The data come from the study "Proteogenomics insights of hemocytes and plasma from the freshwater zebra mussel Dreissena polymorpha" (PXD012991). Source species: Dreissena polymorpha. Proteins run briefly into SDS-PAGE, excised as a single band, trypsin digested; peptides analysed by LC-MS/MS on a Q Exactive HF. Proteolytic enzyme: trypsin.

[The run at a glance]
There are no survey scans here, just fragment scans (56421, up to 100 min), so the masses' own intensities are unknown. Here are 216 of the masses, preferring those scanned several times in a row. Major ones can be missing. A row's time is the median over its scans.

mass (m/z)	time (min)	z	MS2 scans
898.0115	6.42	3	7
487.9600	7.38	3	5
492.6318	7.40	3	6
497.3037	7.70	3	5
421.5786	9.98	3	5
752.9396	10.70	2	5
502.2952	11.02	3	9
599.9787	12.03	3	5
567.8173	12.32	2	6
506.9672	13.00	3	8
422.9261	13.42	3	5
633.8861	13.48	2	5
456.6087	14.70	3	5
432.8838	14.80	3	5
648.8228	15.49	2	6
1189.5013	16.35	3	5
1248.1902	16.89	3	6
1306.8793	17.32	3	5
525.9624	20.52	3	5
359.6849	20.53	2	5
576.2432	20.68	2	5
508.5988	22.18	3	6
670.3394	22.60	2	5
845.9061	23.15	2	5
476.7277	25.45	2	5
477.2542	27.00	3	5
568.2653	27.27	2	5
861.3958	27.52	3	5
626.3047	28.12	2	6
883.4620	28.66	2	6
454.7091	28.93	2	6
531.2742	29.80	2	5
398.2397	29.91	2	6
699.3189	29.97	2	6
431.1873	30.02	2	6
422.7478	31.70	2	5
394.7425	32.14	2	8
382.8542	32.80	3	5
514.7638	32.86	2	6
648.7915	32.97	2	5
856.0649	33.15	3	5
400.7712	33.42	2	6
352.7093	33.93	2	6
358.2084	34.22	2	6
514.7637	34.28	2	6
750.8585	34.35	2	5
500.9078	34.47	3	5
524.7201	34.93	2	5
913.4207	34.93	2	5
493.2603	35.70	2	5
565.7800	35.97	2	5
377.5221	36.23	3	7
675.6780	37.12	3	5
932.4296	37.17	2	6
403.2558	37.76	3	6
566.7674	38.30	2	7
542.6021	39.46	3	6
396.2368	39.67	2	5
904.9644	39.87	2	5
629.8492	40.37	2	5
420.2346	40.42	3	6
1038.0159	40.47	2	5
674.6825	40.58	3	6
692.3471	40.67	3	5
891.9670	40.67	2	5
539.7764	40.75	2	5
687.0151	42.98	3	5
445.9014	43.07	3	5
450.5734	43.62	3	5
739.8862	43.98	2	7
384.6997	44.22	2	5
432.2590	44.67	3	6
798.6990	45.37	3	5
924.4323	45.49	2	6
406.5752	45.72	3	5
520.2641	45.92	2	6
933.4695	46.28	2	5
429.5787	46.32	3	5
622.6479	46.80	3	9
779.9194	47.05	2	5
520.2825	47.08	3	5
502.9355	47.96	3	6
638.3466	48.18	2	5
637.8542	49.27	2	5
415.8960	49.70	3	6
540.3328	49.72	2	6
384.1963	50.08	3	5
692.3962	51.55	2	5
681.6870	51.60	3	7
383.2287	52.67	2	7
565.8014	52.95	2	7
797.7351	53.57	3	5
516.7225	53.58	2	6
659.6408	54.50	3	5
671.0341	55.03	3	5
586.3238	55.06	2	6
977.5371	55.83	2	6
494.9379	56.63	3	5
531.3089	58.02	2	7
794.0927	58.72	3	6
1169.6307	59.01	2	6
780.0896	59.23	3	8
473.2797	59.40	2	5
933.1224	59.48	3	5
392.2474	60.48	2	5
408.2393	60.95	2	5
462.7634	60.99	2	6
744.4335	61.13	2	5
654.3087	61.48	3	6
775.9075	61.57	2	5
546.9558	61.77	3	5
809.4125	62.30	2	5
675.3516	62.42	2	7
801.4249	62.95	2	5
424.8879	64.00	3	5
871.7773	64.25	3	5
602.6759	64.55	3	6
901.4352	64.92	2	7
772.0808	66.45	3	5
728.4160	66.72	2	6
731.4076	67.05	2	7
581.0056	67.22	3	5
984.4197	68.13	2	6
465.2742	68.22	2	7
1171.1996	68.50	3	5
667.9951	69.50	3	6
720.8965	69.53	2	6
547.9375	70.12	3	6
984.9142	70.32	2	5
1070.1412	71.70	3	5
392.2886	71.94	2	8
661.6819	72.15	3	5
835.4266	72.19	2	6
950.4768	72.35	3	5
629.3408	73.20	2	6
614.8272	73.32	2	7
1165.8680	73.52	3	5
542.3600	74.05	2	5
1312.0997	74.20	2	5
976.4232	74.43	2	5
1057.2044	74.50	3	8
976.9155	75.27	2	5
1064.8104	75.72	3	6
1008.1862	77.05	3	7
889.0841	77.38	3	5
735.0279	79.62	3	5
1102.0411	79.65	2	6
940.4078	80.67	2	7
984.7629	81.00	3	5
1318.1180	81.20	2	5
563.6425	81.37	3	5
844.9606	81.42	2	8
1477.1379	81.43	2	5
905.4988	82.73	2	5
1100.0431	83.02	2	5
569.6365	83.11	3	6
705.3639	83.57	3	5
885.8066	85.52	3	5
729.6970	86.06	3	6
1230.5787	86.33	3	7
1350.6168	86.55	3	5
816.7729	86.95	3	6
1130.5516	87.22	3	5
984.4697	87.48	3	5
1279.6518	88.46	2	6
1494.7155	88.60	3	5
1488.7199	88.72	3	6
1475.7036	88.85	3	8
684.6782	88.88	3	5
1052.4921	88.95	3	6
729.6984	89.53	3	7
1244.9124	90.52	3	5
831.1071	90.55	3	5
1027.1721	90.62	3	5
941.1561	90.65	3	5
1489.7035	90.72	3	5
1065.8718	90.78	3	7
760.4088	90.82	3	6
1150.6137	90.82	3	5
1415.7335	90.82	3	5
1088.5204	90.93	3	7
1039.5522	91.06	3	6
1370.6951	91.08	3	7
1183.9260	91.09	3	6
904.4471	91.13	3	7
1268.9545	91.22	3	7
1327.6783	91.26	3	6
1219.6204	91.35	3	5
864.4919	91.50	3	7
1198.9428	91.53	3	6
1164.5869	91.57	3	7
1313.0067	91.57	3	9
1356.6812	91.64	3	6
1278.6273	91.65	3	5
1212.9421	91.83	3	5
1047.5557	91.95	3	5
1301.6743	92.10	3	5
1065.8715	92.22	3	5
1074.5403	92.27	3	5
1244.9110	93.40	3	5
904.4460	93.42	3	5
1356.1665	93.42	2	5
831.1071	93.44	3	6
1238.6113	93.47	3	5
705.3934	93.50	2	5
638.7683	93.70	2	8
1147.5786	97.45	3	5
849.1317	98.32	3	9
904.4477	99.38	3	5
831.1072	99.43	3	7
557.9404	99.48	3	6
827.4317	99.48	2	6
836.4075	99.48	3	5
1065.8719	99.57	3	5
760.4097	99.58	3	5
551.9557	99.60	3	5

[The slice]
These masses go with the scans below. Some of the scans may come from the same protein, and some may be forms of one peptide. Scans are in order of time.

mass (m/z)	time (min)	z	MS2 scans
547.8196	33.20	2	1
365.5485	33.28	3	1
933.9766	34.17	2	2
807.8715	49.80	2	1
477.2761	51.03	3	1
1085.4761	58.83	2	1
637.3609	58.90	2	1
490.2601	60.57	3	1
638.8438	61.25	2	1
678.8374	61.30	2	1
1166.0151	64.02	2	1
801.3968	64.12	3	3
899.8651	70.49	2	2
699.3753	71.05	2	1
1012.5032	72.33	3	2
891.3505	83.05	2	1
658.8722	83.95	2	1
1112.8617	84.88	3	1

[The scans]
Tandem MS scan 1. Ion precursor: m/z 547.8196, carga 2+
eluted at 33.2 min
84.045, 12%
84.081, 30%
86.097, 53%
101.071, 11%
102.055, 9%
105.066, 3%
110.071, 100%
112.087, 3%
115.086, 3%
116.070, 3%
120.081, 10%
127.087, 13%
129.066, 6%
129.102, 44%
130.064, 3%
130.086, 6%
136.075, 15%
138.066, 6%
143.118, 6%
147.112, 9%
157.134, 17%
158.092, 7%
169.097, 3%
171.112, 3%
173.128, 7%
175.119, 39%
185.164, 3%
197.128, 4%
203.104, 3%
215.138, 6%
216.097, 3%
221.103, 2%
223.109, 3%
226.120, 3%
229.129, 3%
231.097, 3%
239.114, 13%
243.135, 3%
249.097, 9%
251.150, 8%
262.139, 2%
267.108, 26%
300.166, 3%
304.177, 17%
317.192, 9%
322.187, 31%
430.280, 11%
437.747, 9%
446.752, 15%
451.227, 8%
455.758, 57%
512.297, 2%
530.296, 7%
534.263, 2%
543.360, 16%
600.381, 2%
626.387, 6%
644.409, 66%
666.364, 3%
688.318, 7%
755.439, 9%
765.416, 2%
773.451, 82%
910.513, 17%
Proposed sequence: ALHETLIAAR 99%
From: Eukaryotic translation initiation factor 3 subunit M (DPMN_000778, A0A9D4MK79)
Identified fragments:
175.119	y1
317.192	y3
430.280	y4
543.360	y5
644.409	y6
773.451	y7
910.513	y8
455.758	y8²⁺
512.297	y9²⁺
322.187	b3
451.227	b4
158.092	y1-NH3
229.129	y2-NH3
300.166	y3-NH3
755.439	y7-H2O
446.752	y8-H2O²⁺
304.177	b3-H2O
534.263	b5-H2O
157.134	a2
197.128	int(TL-H2O)
203.104	int(ET-CO)
215.138	int(TL)
231.097	int(ET)
239.114	int(HE-CO)
249.097	int(HE-H2O)
251.150	int(LH)
267.108	int(HE)
84.045	immonium E-H2O
86.097	immonium L/I
102.055	immonium E
110.071	immonium H
112.087	immonium R-NH3

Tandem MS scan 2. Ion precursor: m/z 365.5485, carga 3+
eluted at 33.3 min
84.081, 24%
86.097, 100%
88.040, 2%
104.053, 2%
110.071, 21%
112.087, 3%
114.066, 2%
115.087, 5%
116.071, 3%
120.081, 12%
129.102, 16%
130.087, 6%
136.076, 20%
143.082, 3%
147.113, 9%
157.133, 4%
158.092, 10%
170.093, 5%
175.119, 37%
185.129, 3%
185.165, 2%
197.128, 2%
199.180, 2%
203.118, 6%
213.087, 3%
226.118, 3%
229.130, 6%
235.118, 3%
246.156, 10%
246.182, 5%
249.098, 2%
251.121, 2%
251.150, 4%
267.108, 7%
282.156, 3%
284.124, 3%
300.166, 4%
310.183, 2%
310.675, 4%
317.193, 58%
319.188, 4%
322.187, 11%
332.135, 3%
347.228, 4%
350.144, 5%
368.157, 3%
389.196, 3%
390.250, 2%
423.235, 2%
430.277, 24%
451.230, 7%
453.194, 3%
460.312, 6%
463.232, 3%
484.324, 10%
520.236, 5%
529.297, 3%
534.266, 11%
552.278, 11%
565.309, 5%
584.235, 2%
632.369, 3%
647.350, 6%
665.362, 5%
The same neutral mass as scan 1, in a different charge state and at about the same time. Recurring here: scan 1's b3, b4, y1, y3 and y4.
Proposed sequence: ALHETLIAAR 99%
From: Eukaryotic translation initiation factor 3 subunit M (DPMN_000778, A0A9D4MK79)
Identified fragments:
175.119	y1
246.156	y2
317.193	y3
430.277	y4
185.129	b2
322.187	b3
451.230	b4
226.118	b4²⁺
552.278	b5
665.362	b6
158.092	y1-NH3
229.130	y2-NH3
300.166	y3-NH3
534.266	b5-H2O
647.350	b6-H2O
157.133	a2
423.235	a4
115.087	int(AA-CO)
143.082	int(AA)
249.098	int(HE-H2O)
251.150	int(LH)
267.108	int(HE)
350.144	int(HET-H2O)
368.157	int(HET)
86.097	immonium L/I
110.071	immonium H
112.087	immonium R-NH3

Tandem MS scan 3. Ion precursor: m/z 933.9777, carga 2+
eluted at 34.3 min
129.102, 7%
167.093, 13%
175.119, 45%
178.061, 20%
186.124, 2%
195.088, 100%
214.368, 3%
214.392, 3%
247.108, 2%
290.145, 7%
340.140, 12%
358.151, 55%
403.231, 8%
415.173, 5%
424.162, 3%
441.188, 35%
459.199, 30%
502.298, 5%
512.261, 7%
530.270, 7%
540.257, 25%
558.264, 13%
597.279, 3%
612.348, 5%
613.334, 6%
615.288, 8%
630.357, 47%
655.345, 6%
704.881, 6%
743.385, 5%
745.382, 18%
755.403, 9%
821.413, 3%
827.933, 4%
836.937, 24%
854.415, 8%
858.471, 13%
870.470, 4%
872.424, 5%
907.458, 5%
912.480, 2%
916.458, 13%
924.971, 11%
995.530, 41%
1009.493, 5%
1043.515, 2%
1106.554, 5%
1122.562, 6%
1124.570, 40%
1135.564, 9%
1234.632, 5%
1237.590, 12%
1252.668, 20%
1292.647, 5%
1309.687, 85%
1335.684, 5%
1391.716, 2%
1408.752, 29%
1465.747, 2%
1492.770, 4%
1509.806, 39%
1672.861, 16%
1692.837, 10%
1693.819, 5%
Proposed sequence: GHYTVGKEHIDQVLDR 99%
From: Tubulin alpha chain (DPMN_058801, A0A9D4C2S2)
Identified fragments:
175.119	y1
290.145	y2
403.231	y3
502.298	y4
630.357	y5
745.382	y6
858.471	y7
995.530	y8
1124.570	y9
1252.668	y10
1309.687	y11
655.345	y11²⁺
1408.752	y12
704.881	y12²⁺
1509.806	y13
755.403	y13²⁺
1672.861	y14
836.937	y14²⁺
195.088	b2
358.151	b3
459.199	b4
558.264	b5
615.288	b6
743.385	b7
872.424	b8
1009.493	b9
1122.562	b10
1237.590	b11
1692.837	b15
612.348	y5-H2O
613.334	y5-NH3
1106.554	y9-H2O
1292.647	y11-NH3
1391.716	y12-NH3
1492.770	y13-NH3
827.933	y14-H2O²⁺
340.140	b3-H2O
441.188	b4-H2O
540.257	b5-H2O
597.279	b6-H2O
854.415	b8-H2O
167.093	a2
530.270	a5
924.971	parent-H2O²⁺
186.124	int(GK)

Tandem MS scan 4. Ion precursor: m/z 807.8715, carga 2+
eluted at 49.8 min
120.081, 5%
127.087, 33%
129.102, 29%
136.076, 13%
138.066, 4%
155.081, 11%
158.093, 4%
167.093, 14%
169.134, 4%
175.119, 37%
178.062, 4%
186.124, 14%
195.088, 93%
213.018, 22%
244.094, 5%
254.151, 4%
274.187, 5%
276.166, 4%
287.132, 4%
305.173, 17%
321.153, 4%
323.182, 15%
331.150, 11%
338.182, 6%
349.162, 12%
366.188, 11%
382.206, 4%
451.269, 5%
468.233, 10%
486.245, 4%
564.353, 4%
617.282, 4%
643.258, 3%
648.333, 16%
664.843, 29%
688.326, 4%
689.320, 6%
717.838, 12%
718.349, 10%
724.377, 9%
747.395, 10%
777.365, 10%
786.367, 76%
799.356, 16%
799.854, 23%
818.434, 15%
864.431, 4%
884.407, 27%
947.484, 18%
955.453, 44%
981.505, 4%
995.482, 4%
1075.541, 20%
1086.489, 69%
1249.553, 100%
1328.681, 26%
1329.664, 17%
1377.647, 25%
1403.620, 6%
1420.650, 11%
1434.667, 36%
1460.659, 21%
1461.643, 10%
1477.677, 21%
Proposed sequence: HGK[+43.0058]YMAC[+57.0215]C[+57.0215]LLYR 85% / another sequence or form 15%
From: Tubulin alpha chain (DPMN_058801, A0A9D4C2S2)
Identified fragments:
175.119	y1
338.182	y2
451.269	y3
564.353	y4
724.377	y5
884.407	y6
955.453	y7
1086.489	y8
1249.553	y9
1420.650	y10
1477.677	y11
195.088	b2
366.188	b3
158.093	y1-NH3
321.153	y2-NH3
1403.620	y10-NH3
1460.659	y11-NH3
349.162	b3-NH3
643.258	b5-NH3
167.093	a2
799.356	parent-NH3²⁺
136.076	immonium Y
799.854	parent-NH3²⁺ isotope

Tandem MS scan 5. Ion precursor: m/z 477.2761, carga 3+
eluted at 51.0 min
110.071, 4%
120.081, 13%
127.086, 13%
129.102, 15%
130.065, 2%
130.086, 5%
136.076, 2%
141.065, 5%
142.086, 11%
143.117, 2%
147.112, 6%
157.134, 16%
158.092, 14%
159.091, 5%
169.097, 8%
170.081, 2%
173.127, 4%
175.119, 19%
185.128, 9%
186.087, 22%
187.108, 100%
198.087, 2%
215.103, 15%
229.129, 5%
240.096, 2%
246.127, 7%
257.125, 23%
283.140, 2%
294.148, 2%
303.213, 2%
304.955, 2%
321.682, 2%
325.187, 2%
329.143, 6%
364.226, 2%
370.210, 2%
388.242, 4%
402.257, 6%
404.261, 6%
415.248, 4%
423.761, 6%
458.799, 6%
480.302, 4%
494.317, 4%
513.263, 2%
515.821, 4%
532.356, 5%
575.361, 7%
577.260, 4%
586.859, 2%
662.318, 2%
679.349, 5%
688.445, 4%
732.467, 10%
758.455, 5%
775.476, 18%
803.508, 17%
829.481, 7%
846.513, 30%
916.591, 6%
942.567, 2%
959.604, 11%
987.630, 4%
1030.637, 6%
Proposed sequence: DVNAAIASIK[+43.0058]TKR 90%
From: Tubulin alpha chain (DPMN_058801, A0A9D4C2S2)
Identified fragments:
175.119	y1
303.213	y2
404.261	y3
575.361	y4
688.445	y5
775.476	y6
388.242	y6²⁺
846.513	y7
423.761	y7²⁺
959.604	y8
480.302	y8²⁺
1030.637	y9
515.821	y9²⁺
215.103	b2
329.143	b3
158.092	y1-NH3
758.455	y6-NH3
829.481	y7-NH3
415.248	y7-NH3²⁺
942.567	y8-NH3
187.108	a2
157.134	int(AI-CO)
185.128	int(AI)
186.087	int(NA)
257.125	int(NAA)
370.210	int(NAAI)

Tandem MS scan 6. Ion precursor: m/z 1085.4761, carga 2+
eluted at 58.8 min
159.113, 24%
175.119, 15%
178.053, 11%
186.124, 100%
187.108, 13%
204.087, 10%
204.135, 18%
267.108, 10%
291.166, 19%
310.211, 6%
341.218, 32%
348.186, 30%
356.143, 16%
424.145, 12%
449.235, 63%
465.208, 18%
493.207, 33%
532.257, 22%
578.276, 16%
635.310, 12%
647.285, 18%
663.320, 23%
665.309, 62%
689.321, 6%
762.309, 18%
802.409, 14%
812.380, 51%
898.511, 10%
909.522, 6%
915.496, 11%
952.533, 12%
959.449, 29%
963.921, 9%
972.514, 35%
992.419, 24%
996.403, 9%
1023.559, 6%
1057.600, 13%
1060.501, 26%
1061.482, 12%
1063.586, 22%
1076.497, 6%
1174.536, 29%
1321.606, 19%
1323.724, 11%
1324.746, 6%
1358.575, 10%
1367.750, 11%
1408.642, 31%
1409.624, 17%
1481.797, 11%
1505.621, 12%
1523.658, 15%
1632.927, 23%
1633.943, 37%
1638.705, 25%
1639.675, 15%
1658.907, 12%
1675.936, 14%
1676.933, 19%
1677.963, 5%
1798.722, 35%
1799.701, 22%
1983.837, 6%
Proposed sequence: SVGKC[+57.0215]DDSFNTFFSETGSGK 99%
From: Tubulin alpha chain (DPMN_058801, A0A9D4C2S2)
Identified fragments:
204.135	y2
291.166	y3
348.186	y4
449.235	y5
578.276	y6
665.309	y7
812.380	y8
959.449	y9
1060.501	y10
1174.536	y11
1321.606	y12
1408.642	y13
1523.658	y14
1638.705	y15
1798.722	y16
963.921	y17²⁺
1983.837	y18
992.419	y18²⁺
187.108	b2
532.257	b5
647.285	b6
762.309	b7
996.403	b9
1358.575	b12
1505.621	b13
186.124	y2-H2O
159.113	a2

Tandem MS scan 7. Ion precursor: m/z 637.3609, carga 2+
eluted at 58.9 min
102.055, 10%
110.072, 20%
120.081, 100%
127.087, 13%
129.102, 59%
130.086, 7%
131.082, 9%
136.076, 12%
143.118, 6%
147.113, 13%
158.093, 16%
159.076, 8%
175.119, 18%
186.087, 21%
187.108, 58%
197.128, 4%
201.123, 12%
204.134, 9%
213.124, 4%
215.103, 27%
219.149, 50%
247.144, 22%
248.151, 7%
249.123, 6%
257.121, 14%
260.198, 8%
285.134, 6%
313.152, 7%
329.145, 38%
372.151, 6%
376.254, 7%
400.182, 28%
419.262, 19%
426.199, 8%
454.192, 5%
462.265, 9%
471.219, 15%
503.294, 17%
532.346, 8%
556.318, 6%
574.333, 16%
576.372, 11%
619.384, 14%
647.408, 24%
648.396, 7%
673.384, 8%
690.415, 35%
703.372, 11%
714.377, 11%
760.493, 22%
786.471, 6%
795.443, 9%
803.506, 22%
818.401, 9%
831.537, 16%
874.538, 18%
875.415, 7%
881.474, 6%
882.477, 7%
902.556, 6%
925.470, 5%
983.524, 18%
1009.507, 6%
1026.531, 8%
Relative to scan 5, this peptide measures about 156.10 Da lighter. The peaks in common include that scan's b2 and b3. Moved by the same mass: that scan's y2 to 147.113 (y1 here), y4 to 419.262 (y3 here), y5 to 532.346 (y4 here), y6 to 619.384 (y5 here), y7 to 690.415 (y6 here).
Proposed sequence: DVNAAIASIK[+43.0058]TK 90%
From: Tubulin alpha chain (DPMN_058801, A0A9D4C2S2)
Identified fragments:
147.113	y1
419.262	y3
532.346	y4
619.384	y5
690.415	y6
803.506	y7
874.538	y8
215.103	b2
329.145	b3
400.182	b4
471.219	b5
129.102	y1-H2O
130.086	y1-NH3
673.384	y6-NH3
786.471	y7-NH3
454.192	b5-NH3
187.108	a2

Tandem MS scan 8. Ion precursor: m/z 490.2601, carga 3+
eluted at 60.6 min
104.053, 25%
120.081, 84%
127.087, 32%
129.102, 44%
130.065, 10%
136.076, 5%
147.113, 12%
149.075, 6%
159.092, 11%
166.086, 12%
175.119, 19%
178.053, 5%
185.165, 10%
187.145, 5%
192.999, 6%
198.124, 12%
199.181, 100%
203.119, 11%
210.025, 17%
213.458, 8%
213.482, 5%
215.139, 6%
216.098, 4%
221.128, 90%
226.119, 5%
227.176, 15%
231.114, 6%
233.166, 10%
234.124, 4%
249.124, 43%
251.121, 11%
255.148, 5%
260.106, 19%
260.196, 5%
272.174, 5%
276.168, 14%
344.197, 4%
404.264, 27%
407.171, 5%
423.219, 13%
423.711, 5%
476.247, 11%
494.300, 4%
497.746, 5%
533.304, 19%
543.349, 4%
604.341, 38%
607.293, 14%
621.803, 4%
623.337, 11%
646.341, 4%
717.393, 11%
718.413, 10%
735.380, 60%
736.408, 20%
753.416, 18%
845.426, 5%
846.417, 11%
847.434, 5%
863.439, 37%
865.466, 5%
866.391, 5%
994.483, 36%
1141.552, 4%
Proposed sequence: LLTFMQMAETRK 99%
From: Eukaryotic translation initiation factor 3 subunit M (DPMN_000778, A0A9D4MK79)
Identified fragments:
147.113	y1
404.264	y3
533.304	y4
604.341	y5
735.380	y6
863.439	y7
994.483	y8
497.746	y8²⁺
1141.552	y9
621.803	y10²⁺
227.176	b2
129.102	y1-H2O
845.426	y7-H2O
846.417	y7-NH3
423.219	y7-H2O²⁺
423.711	y7-NH3²⁺
199.181	a2
187.145	int(LT-CO)
215.139	int(LT)
221.128	int(TF-CO)
231.114	int(TF-H2O)
249.124	int(TF)
260.106	int(MQ)
104.053	immonium M
120.081	immonium F

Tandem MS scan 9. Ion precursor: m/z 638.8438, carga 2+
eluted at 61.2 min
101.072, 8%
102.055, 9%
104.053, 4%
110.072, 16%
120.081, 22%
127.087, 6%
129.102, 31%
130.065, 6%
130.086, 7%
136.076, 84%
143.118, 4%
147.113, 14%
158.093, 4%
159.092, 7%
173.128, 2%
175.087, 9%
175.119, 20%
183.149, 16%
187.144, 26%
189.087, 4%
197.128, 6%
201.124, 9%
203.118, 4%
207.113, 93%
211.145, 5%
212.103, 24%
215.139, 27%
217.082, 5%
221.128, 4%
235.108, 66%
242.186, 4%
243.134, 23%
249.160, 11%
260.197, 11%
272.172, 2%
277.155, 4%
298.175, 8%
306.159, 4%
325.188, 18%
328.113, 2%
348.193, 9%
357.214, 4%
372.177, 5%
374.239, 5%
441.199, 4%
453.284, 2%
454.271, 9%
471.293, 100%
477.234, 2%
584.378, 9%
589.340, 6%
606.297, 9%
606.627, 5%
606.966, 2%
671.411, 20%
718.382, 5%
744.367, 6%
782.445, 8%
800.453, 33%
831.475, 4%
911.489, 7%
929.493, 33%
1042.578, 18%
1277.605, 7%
Proposed sequence: AYLEESLPNLK 99%
From: Uncharacterized protein (DPMN_072684, A0A9D4BXR6)
Identified fragments:
147.113	y1
260.197	y2
374.239	y3
471.293	y4
584.378	y5
671.411	y6
800.453	y7
929.493	y8
1042.578	y9
235.108	b2
348.193	b3
477.234	b4
129.102	y1-H2O
130.086	y1-NH3
242.186	y2-H2O
357.214	y3-NH3
453.284	y4-H2O
454.271	y4-NH3
782.445	y7-H2O
911.489	y8-H2O
207.113	a2
173.128	int(SL-CO)
183.149	int(LP-CO)
189.087	int(ES-CO)
201.124	int(SL)
211.145	int(LP)
212.103	int(PN)
215.139	int(LE-CO)
217.082	int(ES)
243.134	int(LE)
249.160	int(YL-CO)
277.155	int(YL)
298.175	int(SLP)
325.188	int(LPN)
372.177	int(LEE)
102.055	immonium E
136.076	immonium Y

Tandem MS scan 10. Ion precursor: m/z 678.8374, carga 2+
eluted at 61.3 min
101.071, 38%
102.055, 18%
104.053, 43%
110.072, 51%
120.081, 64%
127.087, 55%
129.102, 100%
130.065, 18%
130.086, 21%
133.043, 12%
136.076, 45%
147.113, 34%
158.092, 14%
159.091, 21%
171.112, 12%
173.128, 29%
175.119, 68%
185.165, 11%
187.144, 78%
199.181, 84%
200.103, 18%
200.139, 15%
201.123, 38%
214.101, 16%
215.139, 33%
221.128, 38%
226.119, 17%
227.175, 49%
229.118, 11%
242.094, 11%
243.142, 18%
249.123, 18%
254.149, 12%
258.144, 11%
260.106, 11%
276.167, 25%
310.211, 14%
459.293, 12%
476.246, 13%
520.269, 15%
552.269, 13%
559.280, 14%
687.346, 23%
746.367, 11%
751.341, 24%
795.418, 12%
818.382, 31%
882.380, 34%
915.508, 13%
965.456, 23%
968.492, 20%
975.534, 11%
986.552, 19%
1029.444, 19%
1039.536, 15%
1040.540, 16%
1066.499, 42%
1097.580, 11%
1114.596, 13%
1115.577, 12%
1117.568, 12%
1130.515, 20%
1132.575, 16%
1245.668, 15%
Relative to scan 8, this peptide measures about 112.10 Da lighter. The peaks in common include that scan's b2. Shifted by that mass: scan 8's y7 to 751.341 (y6 here), y8 to 882.380 (y7 here), y9 to 1029.444 (y8 here).
Proposed sequence: LLTFMQM[+15.9949]AETR 95%
From: Eukaryotic translation initiation factor 3 subunit M (DPMN_000778, A0A9D4MK79)
Identified fragments:
175.119	y1
276.167	y2
476.246	y4
751.341	y6
882.380	y7
1029.444	y8
227.175	b2
158.092	y1-NH3
559.280	y5-CH4SO
687.346	y6-CH4SO
818.382	y7-CH4SO
965.456	y8-CH4SO
1066.499	y9-CH4SO
310.211	b3-H2O
199.181	a2
101.071	immonium Q
102.055	immonium E
104.053	immonium M
120.081	immonium F

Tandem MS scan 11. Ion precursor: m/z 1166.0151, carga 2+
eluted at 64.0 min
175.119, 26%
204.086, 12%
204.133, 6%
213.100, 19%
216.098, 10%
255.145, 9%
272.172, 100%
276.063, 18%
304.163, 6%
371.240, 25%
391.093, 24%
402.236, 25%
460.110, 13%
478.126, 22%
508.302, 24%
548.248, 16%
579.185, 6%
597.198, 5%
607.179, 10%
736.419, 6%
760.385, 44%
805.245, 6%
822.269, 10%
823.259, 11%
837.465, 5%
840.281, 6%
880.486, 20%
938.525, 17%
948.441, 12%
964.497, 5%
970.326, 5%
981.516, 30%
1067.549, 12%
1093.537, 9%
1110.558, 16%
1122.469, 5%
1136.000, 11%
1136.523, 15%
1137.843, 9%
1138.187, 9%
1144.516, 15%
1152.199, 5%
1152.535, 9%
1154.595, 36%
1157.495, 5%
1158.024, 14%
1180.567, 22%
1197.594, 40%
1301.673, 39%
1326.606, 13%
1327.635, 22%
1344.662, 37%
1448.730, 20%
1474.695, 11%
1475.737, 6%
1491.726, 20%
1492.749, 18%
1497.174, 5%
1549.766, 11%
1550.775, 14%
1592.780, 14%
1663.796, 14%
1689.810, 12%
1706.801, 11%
Proposed sequence: C[+57.0215]DDSFNTFFSETGSGK[+43.0058]HVPR 90%
From: Tubulin alpha chain (DPMN_058801, A0A9D4C2S2)
Identified fragments:
175.119	y1
272.172	y2
371.240	y3
508.302	y4
736.419	y6
880.486	y8
981.516	y9
1110.558	y10
1197.594	y11
1344.662	y12
1491.726	y13
1592.780	y14
1706.801	y15
276.063	b2
391.093	b3
478.126	b4
840.281	b7
255.145	y2-NH3
964.497	y9-NH3
1093.537	y10-NH3
1180.567	y11-NH3
1327.635	y12-NH3
1474.695	y13-NH3
1689.810	y15-NH3
460.110	b4-H2O
607.179	b5-H2O
822.269	b7-H2O
823.259	b7-NH3
970.326	b8-NH3
1157.495	parent-NH3²⁺
216.098	int(NT)

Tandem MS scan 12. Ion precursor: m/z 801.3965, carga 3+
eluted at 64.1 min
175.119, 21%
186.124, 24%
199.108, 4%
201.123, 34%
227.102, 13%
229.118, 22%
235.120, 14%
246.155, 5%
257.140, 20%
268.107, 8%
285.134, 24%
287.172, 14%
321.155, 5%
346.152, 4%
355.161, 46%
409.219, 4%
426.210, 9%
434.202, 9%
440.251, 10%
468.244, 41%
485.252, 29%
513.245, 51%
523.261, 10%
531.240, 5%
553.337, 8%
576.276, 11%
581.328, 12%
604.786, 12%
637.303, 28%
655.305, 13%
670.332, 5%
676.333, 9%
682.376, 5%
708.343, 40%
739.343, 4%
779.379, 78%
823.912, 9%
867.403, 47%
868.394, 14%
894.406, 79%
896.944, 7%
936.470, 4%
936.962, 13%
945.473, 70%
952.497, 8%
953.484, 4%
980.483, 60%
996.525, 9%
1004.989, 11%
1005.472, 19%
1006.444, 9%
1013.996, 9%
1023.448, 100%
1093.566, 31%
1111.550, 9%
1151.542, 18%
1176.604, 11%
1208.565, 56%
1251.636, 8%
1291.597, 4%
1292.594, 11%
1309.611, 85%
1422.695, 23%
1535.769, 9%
Proposed sequence: DLFHPEQLITGKEDAANNYAR 99%
From: Tubulin alpha chain (DPMN_058801, A0A9D4C2S2)
Identified fragments:
175.119	y1
246.155	y2
409.219	y3
523.261	y4
637.303	y5
708.343	y6
779.379	y7
894.406	y8
1023.448	y9
1151.542	y10
576.276	y10²⁺
1208.565	y11
604.786	y11²⁺
1309.611	y12
655.305	y12²⁺
1422.695	y13
1535.769	y14
896.944	y16²⁺
945.473	y17²⁺
1013.996	y18²⁺
676.333	y18³⁺
229.118	b2
513.245	b4
739.343	b6
867.403	b7
434.202	b7²⁺
980.483	b8
1093.566	b9
1251.636	b11
1291.597	y12-H2O
1292.594	y12-NH3
823.912	y15-NH3²⁺
936.470	y17-H2O²⁺
936.962	y17-NH3²⁺
1004.989	y18-H2O²⁺
1176.604	b10-H2O
201.123	a2
485.252	a4
186.124	int(GK)
199.108	int(PE-CO)
227.102	int(PE)
235.120	int(HP)
257.140	int(FH-CO)
285.134	int(FH)
287.172	int(TGK)
355.161	int(PEQ)
468.244	int(PEQL)
581.328	int(PEQLI)
682.376	int(PEQLIT)

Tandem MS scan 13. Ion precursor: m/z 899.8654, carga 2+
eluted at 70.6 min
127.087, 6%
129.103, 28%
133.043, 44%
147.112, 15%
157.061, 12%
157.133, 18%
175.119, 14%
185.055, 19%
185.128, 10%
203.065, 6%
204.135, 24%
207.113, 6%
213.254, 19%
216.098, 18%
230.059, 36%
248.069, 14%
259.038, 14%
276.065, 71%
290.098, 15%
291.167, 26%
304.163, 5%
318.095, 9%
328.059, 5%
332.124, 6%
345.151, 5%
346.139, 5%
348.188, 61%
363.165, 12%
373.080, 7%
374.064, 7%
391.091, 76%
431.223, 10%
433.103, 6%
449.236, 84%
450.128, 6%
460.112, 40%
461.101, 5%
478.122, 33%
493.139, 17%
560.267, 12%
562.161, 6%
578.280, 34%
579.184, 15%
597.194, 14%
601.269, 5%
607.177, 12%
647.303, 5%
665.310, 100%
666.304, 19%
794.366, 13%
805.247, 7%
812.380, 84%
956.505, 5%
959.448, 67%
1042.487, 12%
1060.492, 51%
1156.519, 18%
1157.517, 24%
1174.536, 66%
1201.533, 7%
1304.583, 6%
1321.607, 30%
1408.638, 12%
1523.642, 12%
Against scan 6, the neutral mass is about 371.22 Da lighter. Shared peaks include that scan's y6, y7, y8, y9, y10, y11, y12 and y13. Shifted by that mass: that scan's b6 to 276.065 (b2 here), b7 to 391.091 (b3 here).
Proposed sequence: C[+57.0215]DDSFNTFFSETGSGK 99%
From: Tubulin alpha chain (DPMN_058801, A0A9D4C2S2)
Identified fragments:
147.112	y1
204.135	y2
291.167	y3
348.188	y4
449.236	y5
578.280	y6
665.310	y7
812.380	y8
959.448	y9
1060.492	y10
1174.536	y11
1321.607	y12
1408.638	y13
276.065	b2
391.091	b3
478.122	b4
129.103	y1-H2O
431.223	y5-H2O
560.267	y6-H2O
647.303	y7-H2O
794.366	y8-H2O
1042.487	y10-H2O
1156.519	y11-H2O
1157.517	y11-NH3
1304.583	y12-NH3
373.080	b3-H2O
460.112	b4-H2O
607.177	b5-H2O
133.043	a1
248.069	a2
450.128	a4
185.055	int(DS-H2O)
203.065	int(DS)
216.098	int(NT)
318.095	int(DDS)
363.165	int(FNT)

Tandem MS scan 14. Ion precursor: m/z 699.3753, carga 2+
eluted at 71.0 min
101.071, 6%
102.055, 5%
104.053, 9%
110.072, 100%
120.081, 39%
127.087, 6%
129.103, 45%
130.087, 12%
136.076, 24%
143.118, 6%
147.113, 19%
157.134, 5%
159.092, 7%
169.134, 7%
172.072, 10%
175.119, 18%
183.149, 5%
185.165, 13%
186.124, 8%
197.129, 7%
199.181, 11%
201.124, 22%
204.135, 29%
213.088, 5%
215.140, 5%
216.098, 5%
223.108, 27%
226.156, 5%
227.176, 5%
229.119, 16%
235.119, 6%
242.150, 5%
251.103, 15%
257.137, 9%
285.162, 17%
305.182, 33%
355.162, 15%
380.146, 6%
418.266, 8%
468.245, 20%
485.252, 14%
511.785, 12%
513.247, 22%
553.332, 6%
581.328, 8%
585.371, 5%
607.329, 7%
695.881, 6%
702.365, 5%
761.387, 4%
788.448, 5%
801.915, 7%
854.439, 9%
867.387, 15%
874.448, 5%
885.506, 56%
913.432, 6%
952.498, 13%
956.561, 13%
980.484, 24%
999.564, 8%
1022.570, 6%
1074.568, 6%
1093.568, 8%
Against scan 12, this peptide measures about 1004.43 Da lighter. Shared peaks include scan 12's b2, b4, b8 and b9. Shifted by that mass, divided by the ion's charge: that scan's y10 to 147.113 (y1 here), y11 to 204.135 (y2 here), y12 to 305.182 (y3 here), y13 to 418.266 (y4 here), y18²⁺ to 511.785 (y9²⁺ here).
Proposed sequence: DLFHPEQLITGK 99%
From: Tubulin alpha chain (DPMN_058801, A0A9D4C2S2)
Identified fragments:
147.113	y1
204.135	y2
305.182	y3
418.266	y4
788.448	y7
885.506	y8
1022.570	y9
511.785	y9²⁺
229.119	b2
513.247	b4
980.484	b8
1093.568	b9
129.103	y1-H2O
130.087	y1-NH3
186.124	y2-H2O
201.124	a2
485.252	a4
197.129	int(IT-H2O)
199.181	int(LI-CO)
215.140	int(IT)
227.176	int(LI)
235.119	int(HP)
242.150	int(QL)
355.162	int(PEQ)
468.245	int(PEQL)
581.328	int(PEQLI)
101.071	immonium Q
102.055	immonium E
110.072	immonium H
120.081	immonium F

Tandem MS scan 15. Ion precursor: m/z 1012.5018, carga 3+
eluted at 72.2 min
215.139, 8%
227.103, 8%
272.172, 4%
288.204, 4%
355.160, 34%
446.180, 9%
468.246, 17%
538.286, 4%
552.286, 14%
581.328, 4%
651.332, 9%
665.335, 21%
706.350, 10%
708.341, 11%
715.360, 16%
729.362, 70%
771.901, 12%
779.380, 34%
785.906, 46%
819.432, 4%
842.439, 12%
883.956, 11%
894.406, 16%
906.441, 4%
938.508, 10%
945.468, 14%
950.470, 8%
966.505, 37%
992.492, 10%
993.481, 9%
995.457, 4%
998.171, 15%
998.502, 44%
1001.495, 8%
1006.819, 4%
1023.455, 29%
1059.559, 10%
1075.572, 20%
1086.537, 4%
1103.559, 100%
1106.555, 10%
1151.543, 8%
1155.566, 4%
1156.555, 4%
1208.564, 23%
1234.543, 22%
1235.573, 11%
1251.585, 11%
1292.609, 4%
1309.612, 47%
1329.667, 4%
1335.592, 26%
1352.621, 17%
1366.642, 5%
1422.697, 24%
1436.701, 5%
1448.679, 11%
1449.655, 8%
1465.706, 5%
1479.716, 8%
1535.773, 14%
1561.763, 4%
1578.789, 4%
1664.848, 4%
Against scan 12, this peptide measures about 633.32 Da heavier. Shared peaks include scan 12's y6, y7, y8 and y9.
Proposed sequence: TGIYRDLFHPEQLITGK[+43.0058]EDAANNYAR 50% / another sequence or form 50%
From: Tubulin alpha chain (DPMN_058801, A0A9D4C2S2), if the peptide is right
Identified fragments:
708.341	y6
779.380	y7
894.406	y8
1023.455	y9
1251.585	y11
1352.621	y12
1465.706	y13
1578.789	y14
706.350	b6
819.432	b7
966.505	b8
1103.559	b9
552.286	b9²⁺
1329.667	b11
665.335	b11²⁺
729.362	b12²⁺
785.906	b13²⁺
842.439	b14²⁺
1234.543	y11-NH3
1335.592	y12-NH3
1448.679	y13-NH3
1561.763	y14-NH3
1086.537	b9-NH3
883.956	b15-H2O²⁺
1422.697	b25-NH3²⁺
938.508	a8
1075.572	a9
1006.819	parent-NH3³⁺
215.139	int(IT)
227.103	int(PE)
355.160	int(PEQ)
468.246	int(PEQL)
581.328	int(PEQLI)

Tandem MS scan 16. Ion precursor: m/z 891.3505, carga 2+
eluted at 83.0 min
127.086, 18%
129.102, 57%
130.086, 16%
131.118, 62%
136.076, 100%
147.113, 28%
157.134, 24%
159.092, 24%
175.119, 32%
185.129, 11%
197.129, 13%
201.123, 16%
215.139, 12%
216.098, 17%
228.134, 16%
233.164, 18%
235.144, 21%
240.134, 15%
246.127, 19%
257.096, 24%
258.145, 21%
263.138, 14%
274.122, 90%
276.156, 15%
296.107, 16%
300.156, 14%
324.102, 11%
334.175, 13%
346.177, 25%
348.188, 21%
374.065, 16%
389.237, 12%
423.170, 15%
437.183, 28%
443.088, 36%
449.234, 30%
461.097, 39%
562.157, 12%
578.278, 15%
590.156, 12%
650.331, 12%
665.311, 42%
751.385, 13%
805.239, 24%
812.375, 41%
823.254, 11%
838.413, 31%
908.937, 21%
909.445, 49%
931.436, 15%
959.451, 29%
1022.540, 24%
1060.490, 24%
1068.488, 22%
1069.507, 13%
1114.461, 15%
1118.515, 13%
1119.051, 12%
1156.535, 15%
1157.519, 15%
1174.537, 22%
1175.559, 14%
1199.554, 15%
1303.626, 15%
Against scan 13, this peptide measures about 17.03 Da lighter. Recurring here: scan 13's y4, y5, y6, y7, y8, y9, y10 and y11. Shifted by that mass: scan 13's b3 to 374.065, b4 to 461.097.
Proposed sequence: C[+39.9949]DDSFNTFFSETGSGK 70% / another sequence or form 30%
From: Tubulin alpha chain (DPMN_058801, A0A9D4C2S2), if the peptide is right
Identified fragments:
147.113	y1
348.188	y4
449.234	y5
578.278	y6
665.311	y7
812.375	y8
959.451	y9
1060.490	y10
1174.537	y11
374.065	b3
461.097	b4
823.254	b7
129.102	y1-H2O
130.086	y1-NH3
1156.535	y11-H2O
1157.519	y11-NH3
443.088	b4-H2O
590.156	b5-H2O
805.239	b7-H2O

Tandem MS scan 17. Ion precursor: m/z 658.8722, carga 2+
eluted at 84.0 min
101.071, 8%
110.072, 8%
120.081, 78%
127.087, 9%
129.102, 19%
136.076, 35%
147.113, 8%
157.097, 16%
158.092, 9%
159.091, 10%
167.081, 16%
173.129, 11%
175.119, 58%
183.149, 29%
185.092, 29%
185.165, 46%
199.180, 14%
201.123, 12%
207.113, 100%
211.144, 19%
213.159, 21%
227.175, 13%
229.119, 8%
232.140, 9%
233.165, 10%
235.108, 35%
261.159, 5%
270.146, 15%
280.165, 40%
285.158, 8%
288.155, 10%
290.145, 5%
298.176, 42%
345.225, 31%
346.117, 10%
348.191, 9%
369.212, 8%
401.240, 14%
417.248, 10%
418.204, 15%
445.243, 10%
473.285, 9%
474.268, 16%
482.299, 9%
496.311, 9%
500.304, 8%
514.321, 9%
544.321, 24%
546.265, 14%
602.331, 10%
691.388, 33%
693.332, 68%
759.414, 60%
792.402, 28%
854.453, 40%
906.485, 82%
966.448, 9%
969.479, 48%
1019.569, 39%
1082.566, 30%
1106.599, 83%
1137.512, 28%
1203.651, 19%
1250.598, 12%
Proposed sequence: LPSLFVWEIGR 99%
From: Uncharacterized protein (DPMN_072684, A0A9D4BXR6)
Identified fragments:
175.119	y1
232.140	y2
345.225	y3
474.268	y4
759.414	y6
906.485	y7
1019.569	y8
1106.599	y9
1203.651	y10
602.331	y10²⁺
211.144	b2
298.176	b3
158.092	y1-NH3
280.165	b3-H2O
183.149	a2
157.097	int(PS-CO)
167.081	int(PS-H2O)
173.129	int(SL-CO)
185.092	int(PS)
201.123	int(SL)
233.165	int(LF-CO)
261.159	int(LF)
348.191	int(SLF)
445.243	int(PSLF)
120.081	immonium F
159.091	immonium W

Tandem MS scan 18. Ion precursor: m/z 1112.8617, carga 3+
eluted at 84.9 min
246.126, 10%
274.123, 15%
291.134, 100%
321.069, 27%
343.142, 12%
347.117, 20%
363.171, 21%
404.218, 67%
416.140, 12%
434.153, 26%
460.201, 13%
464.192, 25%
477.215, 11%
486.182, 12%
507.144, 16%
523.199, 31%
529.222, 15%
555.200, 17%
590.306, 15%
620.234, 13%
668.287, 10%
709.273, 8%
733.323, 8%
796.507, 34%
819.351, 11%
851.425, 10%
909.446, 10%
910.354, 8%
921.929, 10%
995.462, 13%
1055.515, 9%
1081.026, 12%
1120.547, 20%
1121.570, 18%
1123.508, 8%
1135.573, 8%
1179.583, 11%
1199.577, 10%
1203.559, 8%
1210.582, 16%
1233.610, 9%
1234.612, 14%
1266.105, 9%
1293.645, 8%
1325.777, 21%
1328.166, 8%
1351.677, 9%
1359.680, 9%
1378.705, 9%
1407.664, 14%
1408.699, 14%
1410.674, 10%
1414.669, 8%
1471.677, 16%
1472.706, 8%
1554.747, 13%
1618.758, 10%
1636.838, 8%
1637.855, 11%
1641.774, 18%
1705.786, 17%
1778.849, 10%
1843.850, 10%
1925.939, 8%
Proposed sequence: IADGC[+57.0215]TGLQGFLIFHSFGGGTGSGFSSLLM[+15.9949]ER with an M+1 precursor 80% / IADGC[+57.0215]TGLQ[+0.9840]GFLIFHSFGGGTGSGFSSLLM[+15.9949]ER 10%
Deamidation and a 13C precursor both add about 1 Da.
From: Tubulin alpha chain (DPMN_058801, A0A9D4C2S2)
Identified fragments (top candidate):
851.425	y7
1055.515	y9
1199.577	y11
1414.669	y14
1471.677	y15
1618.758	y16
1705.786	y17
921.929	y18²⁺
995.462	y19²⁺
1210.582	y23²⁺
1359.680	y26²⁺
1233.610	b12
1135.573	y11-CH4SO
1293.645	y13-CH4SO
1778.849	y18-CH4SO
1266.105	y24-NH3²⁺
1234.612	b12 isotope

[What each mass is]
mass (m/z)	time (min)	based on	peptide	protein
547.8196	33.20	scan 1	ALHETLIAAR	Eukaryotic translation initiation factor 3 subunit M (A0A9D4MK79)
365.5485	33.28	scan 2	ALHETLIAAR	Eukaryotic translation initiation factor 3 subunit M (A0A9D4MK79)
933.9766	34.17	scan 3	GHYTVGKEHIDQVLDR	Tubulin alpha chain (A0A9D4C2S2)
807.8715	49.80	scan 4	HGK[+43.0058]YMAC[+57.0215]C[+57.0215]LLYR	Tubulin alpha chain (A0A9D4C2S2)
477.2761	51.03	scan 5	DVNAAIASIK[+43.0058]TKR	Tubulin alpha chain (A0A9D4C2S2)
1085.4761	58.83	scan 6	SVGKC[+57.0215]DDSFNTFFSETGSGK	Tubulin alpha chain (A0A9D4C2S2)
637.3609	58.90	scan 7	DVNAAIASIK[+43.0058]TK	Tubulin alpha chain (A0A9D4C2S2)
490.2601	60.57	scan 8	LLTFMQMAETRK	Eukaryotic translation initiation factor 3 subunit M (A0A9D4MK79)
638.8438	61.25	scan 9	AYLEESLPNLK	Uncharacterized protein (A0A9D4BXR6)
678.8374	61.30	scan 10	LLTFMQM[+15.9949]AETR	Eukaryotic translation initiation factor 3 subunit M (A0A9D4MK79)
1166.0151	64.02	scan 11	C[+57.0215]DDSFNTFFSETGSGK[+43.0058]HVPR	Tubulin alpha chain (A0A9D4C2S2)
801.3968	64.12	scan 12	DLFHPEQLITGKEDAANNYAR	Tubulin alpha chain (A0A9D4C2S2)
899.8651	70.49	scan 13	C[+57.0215]DDSFNTFFSETGSGK	Tubulin alpha chain (A0A9D4C2S2)
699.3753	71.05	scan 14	DLFHPEQLITGK	Tubulin alpha chain (A0A9D4C2S2)
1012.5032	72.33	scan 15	TGIYRDLFHPEQLITGK[+43.0058]EDAANNYAR (uncertain)	Tubulin alpha chain (A0A9D4C2S2), if the peptide is right
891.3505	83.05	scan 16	C[+39.9949]DDSFNTFFSETGSGK (uncertain)	Tubulin alpha chain (A0A9D4C2S2), if the peptide is right
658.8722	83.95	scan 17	LPSLFVWEIGR	Uncharacterized protein (A0A9D4BXR6)
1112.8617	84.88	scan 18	IADGC[+57.0215]TGLQGFLIFHSFGGGTGSGFSSLLM[+15.9949]ER with an M+1 precursor (uncertain)	Tubulin alpha chain (A0A9D4C2S2)

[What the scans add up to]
- Scans 1, 2, 8 and 10: 3 peptides of Eukaryotic translation initiation factor 3 subunit M (DPMN_000778, A0A9D4MK79). These scans cover residues 169-178 and 281-292 of its 385 residues.
- Scans 3, 4, 5, 6, 7, 11, 12, 13, 14 and 18: 10 peptides of Tubulin alpha chain (DPMN_058801, A0A9D4C2S2). These scans cover residues 41-64, 85-121, 125-156, 309-320 and 327-339 of its 451 residues. Scans 15 and 16 may belong here too.
- Scans 9 and 17: 2 peptides of Uncharacterized protein (DPMN_072684, A0A9D4BXR6). These scans cover residues 150-160 and 231-241 of its 269 residues.